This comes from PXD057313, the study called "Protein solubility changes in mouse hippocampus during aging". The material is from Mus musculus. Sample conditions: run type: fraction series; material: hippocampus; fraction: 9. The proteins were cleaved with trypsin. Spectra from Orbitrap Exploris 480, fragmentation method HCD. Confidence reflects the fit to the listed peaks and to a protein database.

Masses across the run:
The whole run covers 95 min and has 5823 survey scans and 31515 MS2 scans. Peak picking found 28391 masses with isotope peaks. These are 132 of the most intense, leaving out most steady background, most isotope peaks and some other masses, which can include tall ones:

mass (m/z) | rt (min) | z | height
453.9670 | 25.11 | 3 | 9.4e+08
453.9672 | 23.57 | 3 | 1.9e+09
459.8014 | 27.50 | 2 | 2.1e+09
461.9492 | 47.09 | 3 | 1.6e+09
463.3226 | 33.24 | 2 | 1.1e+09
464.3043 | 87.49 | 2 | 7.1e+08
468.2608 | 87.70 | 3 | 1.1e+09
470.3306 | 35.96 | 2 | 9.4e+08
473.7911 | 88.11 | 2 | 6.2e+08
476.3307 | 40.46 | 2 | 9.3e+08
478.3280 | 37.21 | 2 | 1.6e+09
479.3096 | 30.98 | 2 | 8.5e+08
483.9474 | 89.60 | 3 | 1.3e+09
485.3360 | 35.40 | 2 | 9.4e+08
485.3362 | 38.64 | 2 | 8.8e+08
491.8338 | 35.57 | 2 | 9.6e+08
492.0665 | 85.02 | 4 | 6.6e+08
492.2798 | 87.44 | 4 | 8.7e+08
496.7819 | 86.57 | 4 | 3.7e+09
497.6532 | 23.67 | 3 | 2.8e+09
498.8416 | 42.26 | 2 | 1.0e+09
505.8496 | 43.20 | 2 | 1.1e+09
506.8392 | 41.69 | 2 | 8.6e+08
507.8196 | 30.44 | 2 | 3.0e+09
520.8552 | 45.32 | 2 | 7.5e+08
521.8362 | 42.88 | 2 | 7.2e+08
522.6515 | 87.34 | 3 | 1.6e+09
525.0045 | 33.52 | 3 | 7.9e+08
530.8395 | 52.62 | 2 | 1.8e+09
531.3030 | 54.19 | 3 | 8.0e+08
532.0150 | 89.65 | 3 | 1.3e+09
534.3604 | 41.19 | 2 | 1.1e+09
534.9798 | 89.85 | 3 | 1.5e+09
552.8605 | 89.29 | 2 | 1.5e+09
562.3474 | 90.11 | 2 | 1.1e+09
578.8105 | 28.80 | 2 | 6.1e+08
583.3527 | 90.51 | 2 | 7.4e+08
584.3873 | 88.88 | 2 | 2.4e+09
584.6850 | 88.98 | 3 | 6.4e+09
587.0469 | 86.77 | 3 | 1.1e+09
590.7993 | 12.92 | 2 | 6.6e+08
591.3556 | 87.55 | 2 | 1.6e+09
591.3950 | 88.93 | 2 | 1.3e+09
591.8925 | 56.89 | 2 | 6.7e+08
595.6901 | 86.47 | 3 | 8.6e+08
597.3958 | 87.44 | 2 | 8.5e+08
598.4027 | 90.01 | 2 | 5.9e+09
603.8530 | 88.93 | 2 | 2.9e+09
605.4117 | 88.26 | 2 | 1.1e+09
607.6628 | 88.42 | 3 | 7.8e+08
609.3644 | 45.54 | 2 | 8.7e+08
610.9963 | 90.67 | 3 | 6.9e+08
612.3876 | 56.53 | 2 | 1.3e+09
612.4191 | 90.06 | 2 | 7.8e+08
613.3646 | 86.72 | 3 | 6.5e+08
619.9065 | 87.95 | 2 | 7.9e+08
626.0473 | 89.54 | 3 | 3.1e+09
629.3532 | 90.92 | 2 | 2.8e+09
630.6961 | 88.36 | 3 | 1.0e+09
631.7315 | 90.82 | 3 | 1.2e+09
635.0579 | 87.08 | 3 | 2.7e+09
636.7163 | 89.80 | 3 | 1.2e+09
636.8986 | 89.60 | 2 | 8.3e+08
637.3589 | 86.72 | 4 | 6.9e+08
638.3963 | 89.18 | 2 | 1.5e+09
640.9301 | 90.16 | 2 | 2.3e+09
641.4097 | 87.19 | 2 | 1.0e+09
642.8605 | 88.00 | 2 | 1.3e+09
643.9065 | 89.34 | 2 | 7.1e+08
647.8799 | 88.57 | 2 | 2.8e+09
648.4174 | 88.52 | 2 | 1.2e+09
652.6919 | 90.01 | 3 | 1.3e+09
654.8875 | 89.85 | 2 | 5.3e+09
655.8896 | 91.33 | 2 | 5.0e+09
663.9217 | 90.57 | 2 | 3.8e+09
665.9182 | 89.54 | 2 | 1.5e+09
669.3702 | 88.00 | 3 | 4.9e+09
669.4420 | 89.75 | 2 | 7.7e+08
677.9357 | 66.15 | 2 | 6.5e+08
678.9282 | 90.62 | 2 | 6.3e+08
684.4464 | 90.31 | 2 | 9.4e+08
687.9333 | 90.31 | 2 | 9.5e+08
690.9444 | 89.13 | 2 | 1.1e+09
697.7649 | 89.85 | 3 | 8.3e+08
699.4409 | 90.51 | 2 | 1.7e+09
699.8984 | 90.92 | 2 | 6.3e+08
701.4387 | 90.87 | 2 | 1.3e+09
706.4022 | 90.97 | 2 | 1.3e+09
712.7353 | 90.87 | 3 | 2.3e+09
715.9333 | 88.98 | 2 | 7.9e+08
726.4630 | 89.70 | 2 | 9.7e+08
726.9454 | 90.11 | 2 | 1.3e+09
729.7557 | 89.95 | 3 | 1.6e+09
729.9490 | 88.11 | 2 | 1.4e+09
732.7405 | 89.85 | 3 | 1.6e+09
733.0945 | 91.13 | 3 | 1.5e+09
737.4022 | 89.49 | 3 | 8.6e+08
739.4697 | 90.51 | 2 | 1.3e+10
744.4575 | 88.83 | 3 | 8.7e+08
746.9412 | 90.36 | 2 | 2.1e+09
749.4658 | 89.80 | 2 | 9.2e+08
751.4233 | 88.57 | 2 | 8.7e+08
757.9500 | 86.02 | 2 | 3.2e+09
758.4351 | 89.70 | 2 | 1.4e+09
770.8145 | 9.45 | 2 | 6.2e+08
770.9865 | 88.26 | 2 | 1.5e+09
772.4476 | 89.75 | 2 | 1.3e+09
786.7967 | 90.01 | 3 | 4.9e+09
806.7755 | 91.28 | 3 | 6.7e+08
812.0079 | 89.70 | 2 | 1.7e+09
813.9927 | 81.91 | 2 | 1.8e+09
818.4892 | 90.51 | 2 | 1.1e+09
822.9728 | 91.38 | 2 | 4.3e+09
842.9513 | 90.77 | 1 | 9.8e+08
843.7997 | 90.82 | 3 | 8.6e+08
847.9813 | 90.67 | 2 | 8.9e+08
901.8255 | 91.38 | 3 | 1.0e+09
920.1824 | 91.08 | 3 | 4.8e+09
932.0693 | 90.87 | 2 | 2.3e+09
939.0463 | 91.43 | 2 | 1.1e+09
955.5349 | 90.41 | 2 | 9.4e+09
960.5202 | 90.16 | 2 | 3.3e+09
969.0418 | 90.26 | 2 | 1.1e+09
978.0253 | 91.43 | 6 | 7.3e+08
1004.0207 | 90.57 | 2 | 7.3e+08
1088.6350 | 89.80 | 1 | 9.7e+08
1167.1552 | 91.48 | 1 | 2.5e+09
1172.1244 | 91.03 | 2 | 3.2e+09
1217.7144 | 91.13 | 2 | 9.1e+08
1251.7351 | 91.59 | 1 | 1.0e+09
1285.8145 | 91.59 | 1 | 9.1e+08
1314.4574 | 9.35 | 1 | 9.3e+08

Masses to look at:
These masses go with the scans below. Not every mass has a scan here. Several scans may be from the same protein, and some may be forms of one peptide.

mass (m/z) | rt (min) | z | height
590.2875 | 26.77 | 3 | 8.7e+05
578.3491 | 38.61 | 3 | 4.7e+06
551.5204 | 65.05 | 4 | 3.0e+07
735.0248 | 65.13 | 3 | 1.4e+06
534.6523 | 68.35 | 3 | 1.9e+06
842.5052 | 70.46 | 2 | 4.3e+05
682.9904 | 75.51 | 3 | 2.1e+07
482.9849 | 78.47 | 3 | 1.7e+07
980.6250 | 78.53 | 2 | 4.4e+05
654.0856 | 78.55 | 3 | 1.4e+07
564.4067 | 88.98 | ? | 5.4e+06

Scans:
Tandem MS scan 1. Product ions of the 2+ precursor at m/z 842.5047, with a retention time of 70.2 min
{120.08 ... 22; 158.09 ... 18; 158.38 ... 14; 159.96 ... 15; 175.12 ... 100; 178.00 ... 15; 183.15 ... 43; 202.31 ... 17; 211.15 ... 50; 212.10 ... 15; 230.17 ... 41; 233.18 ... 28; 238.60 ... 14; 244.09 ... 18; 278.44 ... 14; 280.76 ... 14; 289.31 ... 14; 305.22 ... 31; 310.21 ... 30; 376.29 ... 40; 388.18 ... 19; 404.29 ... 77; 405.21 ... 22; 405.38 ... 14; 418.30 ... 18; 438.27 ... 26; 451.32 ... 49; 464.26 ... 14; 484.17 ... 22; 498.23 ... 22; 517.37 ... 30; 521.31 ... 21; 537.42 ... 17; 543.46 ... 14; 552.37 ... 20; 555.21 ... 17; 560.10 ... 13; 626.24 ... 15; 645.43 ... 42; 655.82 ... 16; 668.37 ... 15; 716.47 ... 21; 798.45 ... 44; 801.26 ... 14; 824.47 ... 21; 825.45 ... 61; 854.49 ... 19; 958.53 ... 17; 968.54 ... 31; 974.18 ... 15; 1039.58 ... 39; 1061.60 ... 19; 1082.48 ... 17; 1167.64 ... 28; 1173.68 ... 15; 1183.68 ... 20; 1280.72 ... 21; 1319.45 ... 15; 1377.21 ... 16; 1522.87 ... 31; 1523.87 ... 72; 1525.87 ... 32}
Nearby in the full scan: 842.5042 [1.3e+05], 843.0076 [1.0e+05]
Peptide candidates:
- [TMTpro]-VLQANSGSATK[TMTpro] (99%)
Assigned peaks:
305.22 whole tag
376.29 a1
404.29 b1
451.32 y1
517.37 b2
552.37 y2
645.43 b3
716.47 b4
854.49 y6
968.54 y7
1039.58 y8
1061.60 b8
1167.64 y9
1280.72 y10

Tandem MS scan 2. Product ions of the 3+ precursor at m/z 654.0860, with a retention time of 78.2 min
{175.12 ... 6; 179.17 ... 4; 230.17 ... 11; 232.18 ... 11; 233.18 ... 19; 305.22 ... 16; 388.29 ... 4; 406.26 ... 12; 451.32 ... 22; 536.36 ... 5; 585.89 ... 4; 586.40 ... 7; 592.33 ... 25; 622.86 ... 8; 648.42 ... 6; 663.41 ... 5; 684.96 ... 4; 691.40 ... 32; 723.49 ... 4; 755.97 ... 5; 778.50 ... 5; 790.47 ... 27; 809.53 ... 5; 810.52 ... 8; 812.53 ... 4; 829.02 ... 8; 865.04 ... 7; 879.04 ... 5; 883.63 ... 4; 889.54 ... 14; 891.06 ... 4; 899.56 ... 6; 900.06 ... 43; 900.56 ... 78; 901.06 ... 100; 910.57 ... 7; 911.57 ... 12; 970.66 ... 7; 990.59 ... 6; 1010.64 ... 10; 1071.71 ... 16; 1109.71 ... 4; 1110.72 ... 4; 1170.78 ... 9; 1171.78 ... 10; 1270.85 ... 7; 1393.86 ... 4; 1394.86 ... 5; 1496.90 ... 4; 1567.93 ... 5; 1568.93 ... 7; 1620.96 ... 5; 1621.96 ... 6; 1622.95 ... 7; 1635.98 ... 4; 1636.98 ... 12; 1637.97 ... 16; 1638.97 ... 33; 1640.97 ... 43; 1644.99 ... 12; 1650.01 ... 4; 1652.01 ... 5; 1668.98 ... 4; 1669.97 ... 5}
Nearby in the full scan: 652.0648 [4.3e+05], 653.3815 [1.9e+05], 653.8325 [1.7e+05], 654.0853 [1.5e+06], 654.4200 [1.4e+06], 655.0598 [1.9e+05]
Peptide candidates:
- [TMTpro]-TGEVVVTSK[TMTpro]K[TMTpro] (99%)
Assigned peaks:
305.22 whole tag
406.26 b1
451.32 y1
536.36 y4 2+
585.89 y5 2+
592.33 b3
663.41 a4
684.96 y7 2+
691.40 b4
790.47 b5
883.63 y2
889.54 b6
970.66 y3
990.59 b7
1071.71 y4
1170.78 y5
1171.78 y5 isotope

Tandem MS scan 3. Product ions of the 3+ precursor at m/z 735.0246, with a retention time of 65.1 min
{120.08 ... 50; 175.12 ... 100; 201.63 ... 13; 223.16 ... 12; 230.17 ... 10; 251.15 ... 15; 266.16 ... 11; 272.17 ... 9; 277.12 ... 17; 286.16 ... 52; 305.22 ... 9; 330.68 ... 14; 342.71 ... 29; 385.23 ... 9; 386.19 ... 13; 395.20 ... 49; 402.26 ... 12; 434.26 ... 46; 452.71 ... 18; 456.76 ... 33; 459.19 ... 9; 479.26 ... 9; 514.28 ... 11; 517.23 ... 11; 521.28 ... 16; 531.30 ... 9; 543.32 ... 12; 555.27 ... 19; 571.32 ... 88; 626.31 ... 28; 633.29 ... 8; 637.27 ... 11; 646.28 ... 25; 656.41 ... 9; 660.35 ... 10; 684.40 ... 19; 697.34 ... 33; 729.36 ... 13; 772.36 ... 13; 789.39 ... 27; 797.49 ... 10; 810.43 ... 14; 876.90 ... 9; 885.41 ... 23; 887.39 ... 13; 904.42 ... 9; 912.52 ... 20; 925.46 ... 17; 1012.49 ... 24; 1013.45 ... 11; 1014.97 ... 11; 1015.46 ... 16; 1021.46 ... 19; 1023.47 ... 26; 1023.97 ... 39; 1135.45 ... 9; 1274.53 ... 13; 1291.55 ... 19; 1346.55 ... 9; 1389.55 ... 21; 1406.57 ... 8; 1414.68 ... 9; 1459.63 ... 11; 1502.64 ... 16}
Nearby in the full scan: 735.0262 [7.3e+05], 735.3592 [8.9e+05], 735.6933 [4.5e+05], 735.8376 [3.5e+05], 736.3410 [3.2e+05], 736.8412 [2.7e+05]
Peptide candidates:
- [TMTpro]-EHLLDEEEDEEEARR (99%)
Assigned peaks:
175.12 y1
201.63 y3 2+
223.16 internal-HL-CO
251.15 internal-HL
266.16 y4 2+
286.16 b2 2+
305.22 whole tag
330.68 y5 2+
342.71 b3 2+
385.23 y3-NH3
386.19 y6-H2O 2+
395.20 y6 2+
402.26 y3
434.26 b1
452.71 y7 2+
456.76 b5 2+
479.26 internal-HLLD
514.28 y4-NH3
517.23 y8 2+
521.28 b6 2+
531.30 y4
543.32 a2
571.32 b2
637.27 y10-H2O 2+
646.28 y10 2+
656.41 a3
660.35 y5
684.40 b3
729.36 precursor-NH3 3+
772.36 b10 2+
789.39 y6
797.49 b4
876.90 y14-NH3 2+
885.41 y14 2+
887.39 y7-NH3
904.42 y7
912.52 b5
1014.97 b14 2+
1015.46 b14 2+ isotope
1274.53 y10-NH3
1291.55 y10
1389.55 y11-NH3
1406.57 y11
1414.68 b9
1502.64 y12-NH3

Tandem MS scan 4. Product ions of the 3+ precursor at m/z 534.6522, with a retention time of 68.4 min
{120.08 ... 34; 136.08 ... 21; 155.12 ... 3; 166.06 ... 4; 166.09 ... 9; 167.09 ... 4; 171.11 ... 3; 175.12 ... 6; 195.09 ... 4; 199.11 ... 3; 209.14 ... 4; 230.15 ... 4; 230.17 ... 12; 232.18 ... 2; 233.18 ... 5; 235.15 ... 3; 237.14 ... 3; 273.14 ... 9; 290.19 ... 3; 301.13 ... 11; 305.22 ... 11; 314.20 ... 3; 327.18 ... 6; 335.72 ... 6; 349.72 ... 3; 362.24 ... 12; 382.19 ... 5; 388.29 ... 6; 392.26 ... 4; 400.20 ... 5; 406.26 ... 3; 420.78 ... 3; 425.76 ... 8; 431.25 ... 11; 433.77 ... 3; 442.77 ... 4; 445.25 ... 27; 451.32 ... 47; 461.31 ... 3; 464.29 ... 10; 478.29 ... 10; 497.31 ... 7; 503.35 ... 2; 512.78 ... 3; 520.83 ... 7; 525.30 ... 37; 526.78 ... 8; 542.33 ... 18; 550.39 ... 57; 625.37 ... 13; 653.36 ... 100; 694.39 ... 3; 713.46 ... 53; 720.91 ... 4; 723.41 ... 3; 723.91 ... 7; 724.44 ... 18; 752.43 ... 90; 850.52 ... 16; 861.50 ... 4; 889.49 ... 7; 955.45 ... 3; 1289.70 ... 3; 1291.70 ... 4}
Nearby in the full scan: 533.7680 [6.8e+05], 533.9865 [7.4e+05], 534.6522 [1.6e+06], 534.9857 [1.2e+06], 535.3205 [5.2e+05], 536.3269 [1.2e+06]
Peptide candidates:
- [TMTpro]-GYQVHYVK[TMTpro] (99%)
Assigned peaks:
136.08 imm(Y)
209.14 internal-VH-CO
237.14 internal-VH
273.14 internal-HY-CO
301.13 internal-HY
305.22 whole tag
362.24 b1
400.20 internal-VHY
425.76 y4 2+
445.25 b5 2+
451.32 y1
497.31 a2
525.30 b2
526.78 b6 2+
550.39 y2
625.37 a3
653.36 b3
713.46 y3
724.44 a4
752.43 b4
850.52 y4
861.50 a5
889.49 b5

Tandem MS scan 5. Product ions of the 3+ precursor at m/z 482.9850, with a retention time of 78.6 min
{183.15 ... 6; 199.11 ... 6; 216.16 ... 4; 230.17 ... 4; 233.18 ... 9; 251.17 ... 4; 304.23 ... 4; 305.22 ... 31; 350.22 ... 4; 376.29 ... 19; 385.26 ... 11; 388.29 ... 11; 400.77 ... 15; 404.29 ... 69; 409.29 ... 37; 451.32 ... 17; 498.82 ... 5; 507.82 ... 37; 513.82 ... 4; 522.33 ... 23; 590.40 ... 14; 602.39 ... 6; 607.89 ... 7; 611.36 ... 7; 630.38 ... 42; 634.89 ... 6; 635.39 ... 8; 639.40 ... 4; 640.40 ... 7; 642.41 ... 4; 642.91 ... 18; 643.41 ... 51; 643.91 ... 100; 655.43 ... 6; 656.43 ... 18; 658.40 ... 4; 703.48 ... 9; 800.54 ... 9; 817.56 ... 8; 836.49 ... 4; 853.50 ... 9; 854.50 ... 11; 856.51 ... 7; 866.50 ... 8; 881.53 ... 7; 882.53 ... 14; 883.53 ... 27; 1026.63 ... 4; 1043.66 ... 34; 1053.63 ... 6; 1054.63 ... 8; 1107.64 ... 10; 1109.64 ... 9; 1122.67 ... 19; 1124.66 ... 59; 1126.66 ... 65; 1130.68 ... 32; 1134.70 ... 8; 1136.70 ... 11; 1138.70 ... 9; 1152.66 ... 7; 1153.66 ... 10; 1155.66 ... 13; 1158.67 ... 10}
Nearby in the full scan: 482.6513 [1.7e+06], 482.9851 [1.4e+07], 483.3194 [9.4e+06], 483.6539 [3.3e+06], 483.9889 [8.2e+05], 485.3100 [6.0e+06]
Peptide candidates:
- [TMTpro]-VPEPLRK[TMTpro] (70%)
Assigned peaks:
305.22 whole tag
376.29 a1
400.77 y4-NH3 2+
404.29 b1
409.29 y4 2+
451.32 y1
498.82 b6 2+
513.82 y6-NH3 2+
522.33 y6 2+
590.40 y2-NH3
602.39 a3
630.38 b3
703.48 y3-NH3
800.54 y4-NH3
817.56 y4
1026.63 y6-NH3
1043.66 y6

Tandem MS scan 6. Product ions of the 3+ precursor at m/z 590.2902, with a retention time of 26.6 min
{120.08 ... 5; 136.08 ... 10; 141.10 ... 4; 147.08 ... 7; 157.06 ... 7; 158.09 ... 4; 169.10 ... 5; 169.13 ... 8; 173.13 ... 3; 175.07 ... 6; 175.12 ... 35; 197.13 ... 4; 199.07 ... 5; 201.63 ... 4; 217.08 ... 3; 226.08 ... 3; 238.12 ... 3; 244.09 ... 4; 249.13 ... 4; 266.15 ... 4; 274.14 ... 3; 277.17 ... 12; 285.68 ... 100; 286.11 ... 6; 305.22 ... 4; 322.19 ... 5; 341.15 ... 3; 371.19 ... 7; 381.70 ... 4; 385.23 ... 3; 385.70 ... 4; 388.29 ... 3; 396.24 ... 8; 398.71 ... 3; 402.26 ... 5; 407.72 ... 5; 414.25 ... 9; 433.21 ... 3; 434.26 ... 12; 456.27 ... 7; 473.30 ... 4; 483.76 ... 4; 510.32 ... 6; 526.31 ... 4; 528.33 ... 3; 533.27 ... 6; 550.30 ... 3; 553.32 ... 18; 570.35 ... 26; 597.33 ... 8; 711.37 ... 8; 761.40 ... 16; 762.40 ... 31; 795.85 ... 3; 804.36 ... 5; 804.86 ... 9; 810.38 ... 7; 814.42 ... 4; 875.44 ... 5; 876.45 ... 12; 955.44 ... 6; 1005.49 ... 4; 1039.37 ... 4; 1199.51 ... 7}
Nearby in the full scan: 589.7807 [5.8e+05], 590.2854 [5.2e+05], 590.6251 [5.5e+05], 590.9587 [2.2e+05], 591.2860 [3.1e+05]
Peptide candidates:
- [TMTpro]-EYNEDEDPAARR (99%)
Assigned peaks:
136.08 imm(Y)
141.10 internal-PA-CO
158.09 y1-NH3
169.10 internal-PA
175.12 y1
201.63 y3 2+
226.08 internal-NE-H2O
244.09 internal-NE
277.17 y5-NH3 2+
285.68 y5 2+
305.22 whole tag
385.23 y3-NH3
396.24 internal-PAAR
398.71 y7-H2O 2+
402.26 y3
407.72 y7 2+
434.26 b1
456.27 y4-NH3
473.30 y4
553.32 y5-NH3
570.35 y5
597.33 b2
711.37 b3
814.42 y7
955.44 b5
1199.51 b7

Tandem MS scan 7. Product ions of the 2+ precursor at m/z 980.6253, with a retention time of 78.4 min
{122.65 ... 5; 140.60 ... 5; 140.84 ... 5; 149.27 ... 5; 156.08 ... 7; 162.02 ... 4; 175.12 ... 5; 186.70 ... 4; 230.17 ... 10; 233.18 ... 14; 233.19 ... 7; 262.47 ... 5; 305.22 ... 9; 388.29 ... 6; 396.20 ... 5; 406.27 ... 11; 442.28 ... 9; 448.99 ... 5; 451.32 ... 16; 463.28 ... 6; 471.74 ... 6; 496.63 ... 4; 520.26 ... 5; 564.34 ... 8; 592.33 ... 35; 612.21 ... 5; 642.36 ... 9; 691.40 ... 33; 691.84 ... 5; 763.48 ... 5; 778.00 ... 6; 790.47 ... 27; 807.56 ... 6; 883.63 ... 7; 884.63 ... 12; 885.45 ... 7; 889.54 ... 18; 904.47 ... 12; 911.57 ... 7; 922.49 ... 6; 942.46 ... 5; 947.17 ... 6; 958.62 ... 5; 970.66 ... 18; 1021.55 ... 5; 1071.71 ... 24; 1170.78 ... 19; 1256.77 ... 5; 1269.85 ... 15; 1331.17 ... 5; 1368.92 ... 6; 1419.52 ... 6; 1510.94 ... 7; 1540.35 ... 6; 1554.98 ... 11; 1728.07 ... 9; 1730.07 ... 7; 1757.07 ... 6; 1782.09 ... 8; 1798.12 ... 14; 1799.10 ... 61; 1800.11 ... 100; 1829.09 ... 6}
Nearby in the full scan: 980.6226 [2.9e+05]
Same neutral mass as scan 2, in a different charge state and at about the same time. Shared peaks include that scan's b4, b5, b6, y1, y2, y3, y4 and y5.
Peptide candidates:
- [TMTpro]-TGEVVVTSK[TMTpro]K[TMTpro] (99%)
Assigned peaks:
305.22 whole tag
406.27 b1
451.32 y1
463.28 b2
564.34 a3
592.33 b3
691.40 b4
778.00 y9 2+
790.47 b5
883.63 y2
889.54 b6
970.66 y3
1071.71 y4
1170.78 y5
1269.85 y6
1368.92 y7
1554.98 y9

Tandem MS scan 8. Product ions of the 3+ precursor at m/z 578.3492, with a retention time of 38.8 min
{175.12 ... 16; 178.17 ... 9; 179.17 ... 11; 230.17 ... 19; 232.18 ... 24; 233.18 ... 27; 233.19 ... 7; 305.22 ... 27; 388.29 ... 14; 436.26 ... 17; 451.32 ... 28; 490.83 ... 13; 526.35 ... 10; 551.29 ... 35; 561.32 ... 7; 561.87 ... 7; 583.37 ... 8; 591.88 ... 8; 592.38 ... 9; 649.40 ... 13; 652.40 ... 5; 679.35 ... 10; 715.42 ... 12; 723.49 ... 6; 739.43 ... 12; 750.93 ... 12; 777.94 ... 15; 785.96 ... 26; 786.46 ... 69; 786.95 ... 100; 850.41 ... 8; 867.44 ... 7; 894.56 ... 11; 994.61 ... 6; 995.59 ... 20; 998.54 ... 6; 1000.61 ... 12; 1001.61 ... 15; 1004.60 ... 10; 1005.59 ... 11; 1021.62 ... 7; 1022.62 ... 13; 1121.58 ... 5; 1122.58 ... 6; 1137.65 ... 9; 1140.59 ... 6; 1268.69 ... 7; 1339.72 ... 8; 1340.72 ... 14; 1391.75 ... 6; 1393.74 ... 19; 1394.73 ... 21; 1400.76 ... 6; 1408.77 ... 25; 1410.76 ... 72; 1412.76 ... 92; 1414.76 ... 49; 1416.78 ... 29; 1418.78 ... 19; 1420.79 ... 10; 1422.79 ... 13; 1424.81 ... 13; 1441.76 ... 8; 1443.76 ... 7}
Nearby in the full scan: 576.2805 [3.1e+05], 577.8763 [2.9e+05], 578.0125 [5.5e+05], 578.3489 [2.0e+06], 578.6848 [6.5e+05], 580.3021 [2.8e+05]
Peptide candidates:
- [TMTpro]-MDQGNK[TMTpro]K[TMTpro] (90%)
Assigned peaks:
305.22 whole tag
436.26 b1
451.32 y1
490.83 y3-NH3 2+
551.29 b2
583.37 y5-NH3 2+
591.88 y5 2+
592.38 y5 2+ isotope
649.40 y6 2+
679.35 b3
850.41 b5

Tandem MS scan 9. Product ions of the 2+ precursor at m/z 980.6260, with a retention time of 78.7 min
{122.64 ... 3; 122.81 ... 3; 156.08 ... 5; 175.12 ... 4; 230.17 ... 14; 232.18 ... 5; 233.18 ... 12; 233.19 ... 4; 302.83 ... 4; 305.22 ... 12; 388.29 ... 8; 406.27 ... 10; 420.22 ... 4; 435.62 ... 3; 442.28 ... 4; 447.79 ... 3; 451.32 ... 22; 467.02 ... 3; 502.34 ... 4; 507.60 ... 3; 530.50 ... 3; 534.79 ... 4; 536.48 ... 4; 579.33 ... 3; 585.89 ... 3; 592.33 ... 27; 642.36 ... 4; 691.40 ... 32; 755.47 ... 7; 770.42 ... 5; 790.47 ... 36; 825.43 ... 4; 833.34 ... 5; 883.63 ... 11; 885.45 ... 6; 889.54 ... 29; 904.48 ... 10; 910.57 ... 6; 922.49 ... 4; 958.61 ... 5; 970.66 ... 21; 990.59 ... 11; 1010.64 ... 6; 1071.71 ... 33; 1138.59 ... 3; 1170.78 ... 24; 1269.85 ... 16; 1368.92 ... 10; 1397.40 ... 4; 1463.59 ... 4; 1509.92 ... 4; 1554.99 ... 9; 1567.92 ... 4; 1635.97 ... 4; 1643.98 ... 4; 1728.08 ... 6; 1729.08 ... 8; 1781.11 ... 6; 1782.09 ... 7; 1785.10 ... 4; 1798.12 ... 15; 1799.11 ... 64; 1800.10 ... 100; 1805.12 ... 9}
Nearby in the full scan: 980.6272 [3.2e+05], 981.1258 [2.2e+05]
Same neutral mass as scan 2, in a different charge state and at about the same time. The peaks in common include that scan's b6, b7, y1, y2, y3, y4, y5 and y5 2+.
Peptide candidates:
- [TMTpro]-TGEVVVTSK[TMTpro]K[TMTpro] (99%)
Assigned peaks:
305.22 whole tag
406.27 b1
451.32 y1
585.89 y5 2+
592.33 b3
691.40 b4
755.47 b9 2+
790.47 b5
883.63 y2
889.54 b6
970.66 y3
990.59 b7
1071.71 y4
1170.78 y5
1269.85 y6
1368.92 y7
1509.92 b9
1554.99 y9

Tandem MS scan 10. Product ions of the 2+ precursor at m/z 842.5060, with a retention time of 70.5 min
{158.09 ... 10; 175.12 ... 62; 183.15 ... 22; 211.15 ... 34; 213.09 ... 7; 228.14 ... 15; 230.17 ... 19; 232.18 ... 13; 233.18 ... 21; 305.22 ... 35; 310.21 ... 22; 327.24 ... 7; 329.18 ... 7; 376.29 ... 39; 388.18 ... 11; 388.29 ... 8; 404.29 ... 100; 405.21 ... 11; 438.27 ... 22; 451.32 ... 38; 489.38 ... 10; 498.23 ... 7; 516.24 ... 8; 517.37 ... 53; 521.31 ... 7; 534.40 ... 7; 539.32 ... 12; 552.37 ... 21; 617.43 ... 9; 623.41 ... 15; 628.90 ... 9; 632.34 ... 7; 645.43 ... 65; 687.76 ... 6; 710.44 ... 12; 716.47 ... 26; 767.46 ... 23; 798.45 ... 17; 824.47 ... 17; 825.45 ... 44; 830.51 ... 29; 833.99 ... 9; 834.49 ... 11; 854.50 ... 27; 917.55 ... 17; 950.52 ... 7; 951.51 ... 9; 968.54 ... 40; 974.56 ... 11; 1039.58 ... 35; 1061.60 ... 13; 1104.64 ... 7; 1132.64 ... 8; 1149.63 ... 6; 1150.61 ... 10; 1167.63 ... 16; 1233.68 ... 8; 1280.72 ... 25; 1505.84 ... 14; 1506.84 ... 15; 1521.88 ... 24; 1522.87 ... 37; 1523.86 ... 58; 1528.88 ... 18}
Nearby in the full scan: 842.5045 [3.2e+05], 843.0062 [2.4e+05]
Same precursor as scan 1 and at about the same time. Recurring here: scan 1's b8, y1, y2, y6, y7, y8, y9 and y10.
Peptide candidates:
- [TMTpro]-VLQANSGSATK[TMTpro] (99%)
Assigned peaks:
305.22 whole tag
376.29 a1
404.29 b1
451.32 y1
489.38 a2
517.37 b2
552.37 y2
617.43 a3
623.41 y3
645.43 b3
710.44 y4
716.47 b4
767.46 y5
830.51 b5
833.99 precursor-NH3 2+
834.49 precursor-NH3 2+ isotope
854.50 y6
917.55 b6
950.52 y7-H2O
951.51 y7-NH3
968.54 y7
974.56 b7
1039.58 y8
1061.60 b8
1104.64 a9
1132.64 b9
1149.63 y9-H2O
1150.61 y9-NH3
1167.63 y9
1233.68 b10
1280.72 y10

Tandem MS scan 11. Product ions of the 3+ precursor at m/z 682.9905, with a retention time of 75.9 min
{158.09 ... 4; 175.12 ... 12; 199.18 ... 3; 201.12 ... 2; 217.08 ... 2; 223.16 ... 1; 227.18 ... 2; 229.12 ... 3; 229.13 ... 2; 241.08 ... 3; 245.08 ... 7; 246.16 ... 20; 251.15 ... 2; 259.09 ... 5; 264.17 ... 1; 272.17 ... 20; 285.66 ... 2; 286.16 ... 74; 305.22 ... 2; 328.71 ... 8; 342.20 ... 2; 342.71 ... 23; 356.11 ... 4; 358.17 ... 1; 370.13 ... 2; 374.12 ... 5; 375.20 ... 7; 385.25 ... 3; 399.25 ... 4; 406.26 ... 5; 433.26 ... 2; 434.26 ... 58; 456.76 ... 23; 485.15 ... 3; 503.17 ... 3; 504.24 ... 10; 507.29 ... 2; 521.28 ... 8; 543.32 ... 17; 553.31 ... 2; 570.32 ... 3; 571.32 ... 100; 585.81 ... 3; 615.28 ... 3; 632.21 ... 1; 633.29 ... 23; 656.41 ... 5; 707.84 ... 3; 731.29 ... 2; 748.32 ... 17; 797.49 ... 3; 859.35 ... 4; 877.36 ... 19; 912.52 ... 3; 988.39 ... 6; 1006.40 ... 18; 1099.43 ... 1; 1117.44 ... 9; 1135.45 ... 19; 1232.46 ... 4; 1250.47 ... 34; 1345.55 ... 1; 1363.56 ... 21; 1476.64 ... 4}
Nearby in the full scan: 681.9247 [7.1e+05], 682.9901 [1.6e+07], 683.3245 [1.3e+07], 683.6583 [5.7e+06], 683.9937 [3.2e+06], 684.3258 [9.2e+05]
Against scan 3, the neutral mass is about 156.10 Da lighter. The peaks in common include that scan's b2, b2 2+, b3 2+, b4, b5, b5 2+, b6 2+ and y1. Moved by the same mass: scan 3's y3 to 246.16 (y2 here), y4 to 375.20 (y3 here), y5 to 504.24 (y4 here), y6 to 633.29 (y5 here), y7 to 748.32 (y6 here).
Peptide candidates:
- [TMTpro]-EHLLDEEEDEEEAR (99%)
Assigned peaks:
158.09 y1-NH3
175.12 y1
199.18 internal-LL-CO
201.12 internal-LD-CO
217.08 internal-DE-CO
223.16 internal-HL-CO
227.18 internal-LL
229.12 internal-LD
229.13 y2-NH3
241.08 internal-EE-H2O
245.08 internal-DE
246.16 y2
251.15 internal-HL
259.09 internal-EE
286.16 b2 2+
305.22 whole tag
342.20 internal-LLD
342.71 b3 2+
356.11 internal-DEE-H2O
358.17 y3-NH3
374.12 internal-DEE
375.20 y3
399.25 b4 2+
406.26 a1
434.26 b1
456.76 b5 2+
503.17 internal-DEEE
504.24 y4
521.28 b6 2+
543.32 a2
553.31 b2-H2O
571.32 b2
585.81 b7 2+
615.28 y5-H2O
633.29 y5
656.41 a3
707.84 b9 2+
731.29 y6-NH3
748.32 y6
797.49 b4
859.35 y7-H2O
877.36 y7
912.52 b5
988.39 y8-H2O
1006.40 y8
1117.44 y9-H2O
1135.45 y9
1232.46 y10-H2O
1250.47 y10
1345.55 y11-H2O
1363.56 y11
1476.64 y12

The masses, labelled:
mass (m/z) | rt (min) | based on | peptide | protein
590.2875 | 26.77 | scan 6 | [TMTpro]-EYNEDEDPAARR | Ik
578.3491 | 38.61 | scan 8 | [TMTpro]-MDQGNK[TMTpro]K[TMTpro] | Ik
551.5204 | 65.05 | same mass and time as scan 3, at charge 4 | [TMTpro]-EHLLDEEEDEEEARR | Wdr7
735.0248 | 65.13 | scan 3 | [TMTpro]-EHLLDEEEDEEEARR | Wdr7
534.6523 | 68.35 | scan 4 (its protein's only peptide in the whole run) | [TMTpro]-GYQVHYVK[TMTpro] | Ptprd (rests on one peptide)
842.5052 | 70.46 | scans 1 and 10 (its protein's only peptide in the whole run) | [TMTpro]-VLQANSGSATK[TMTpro] | Marf1 (rests on one peptide)
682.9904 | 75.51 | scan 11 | [TMTpro]-EHLLDEEEDEEEAR | Wdr7
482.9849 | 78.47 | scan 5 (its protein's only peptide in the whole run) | [TMTpro]-VPEPLRK[TMTpro] (uncertain) | Rims1 (or a close relative), if the peptide is right (rests on one peptide)
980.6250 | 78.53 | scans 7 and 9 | [TMTpro]-TGEVVVTSK[TMTpro]K[TMTpro] | Srcin1
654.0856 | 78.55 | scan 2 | [TMTpro]-TGEVVVTSK[TMTpro]K[TMTpro] | Srcin1
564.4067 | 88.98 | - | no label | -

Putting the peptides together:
- Scans 3 and 11: 2 peptides of WD repeat-containing protein 7 (Wdr7, Q920I9). These scans cover residues 756-770 of its 1489 residues.
- Scans 6 and 8: 2 peptides of Protein Red (Ik, Q9Z1M8). These scans cover residues 63-74 and 469-475 of its 557 residues.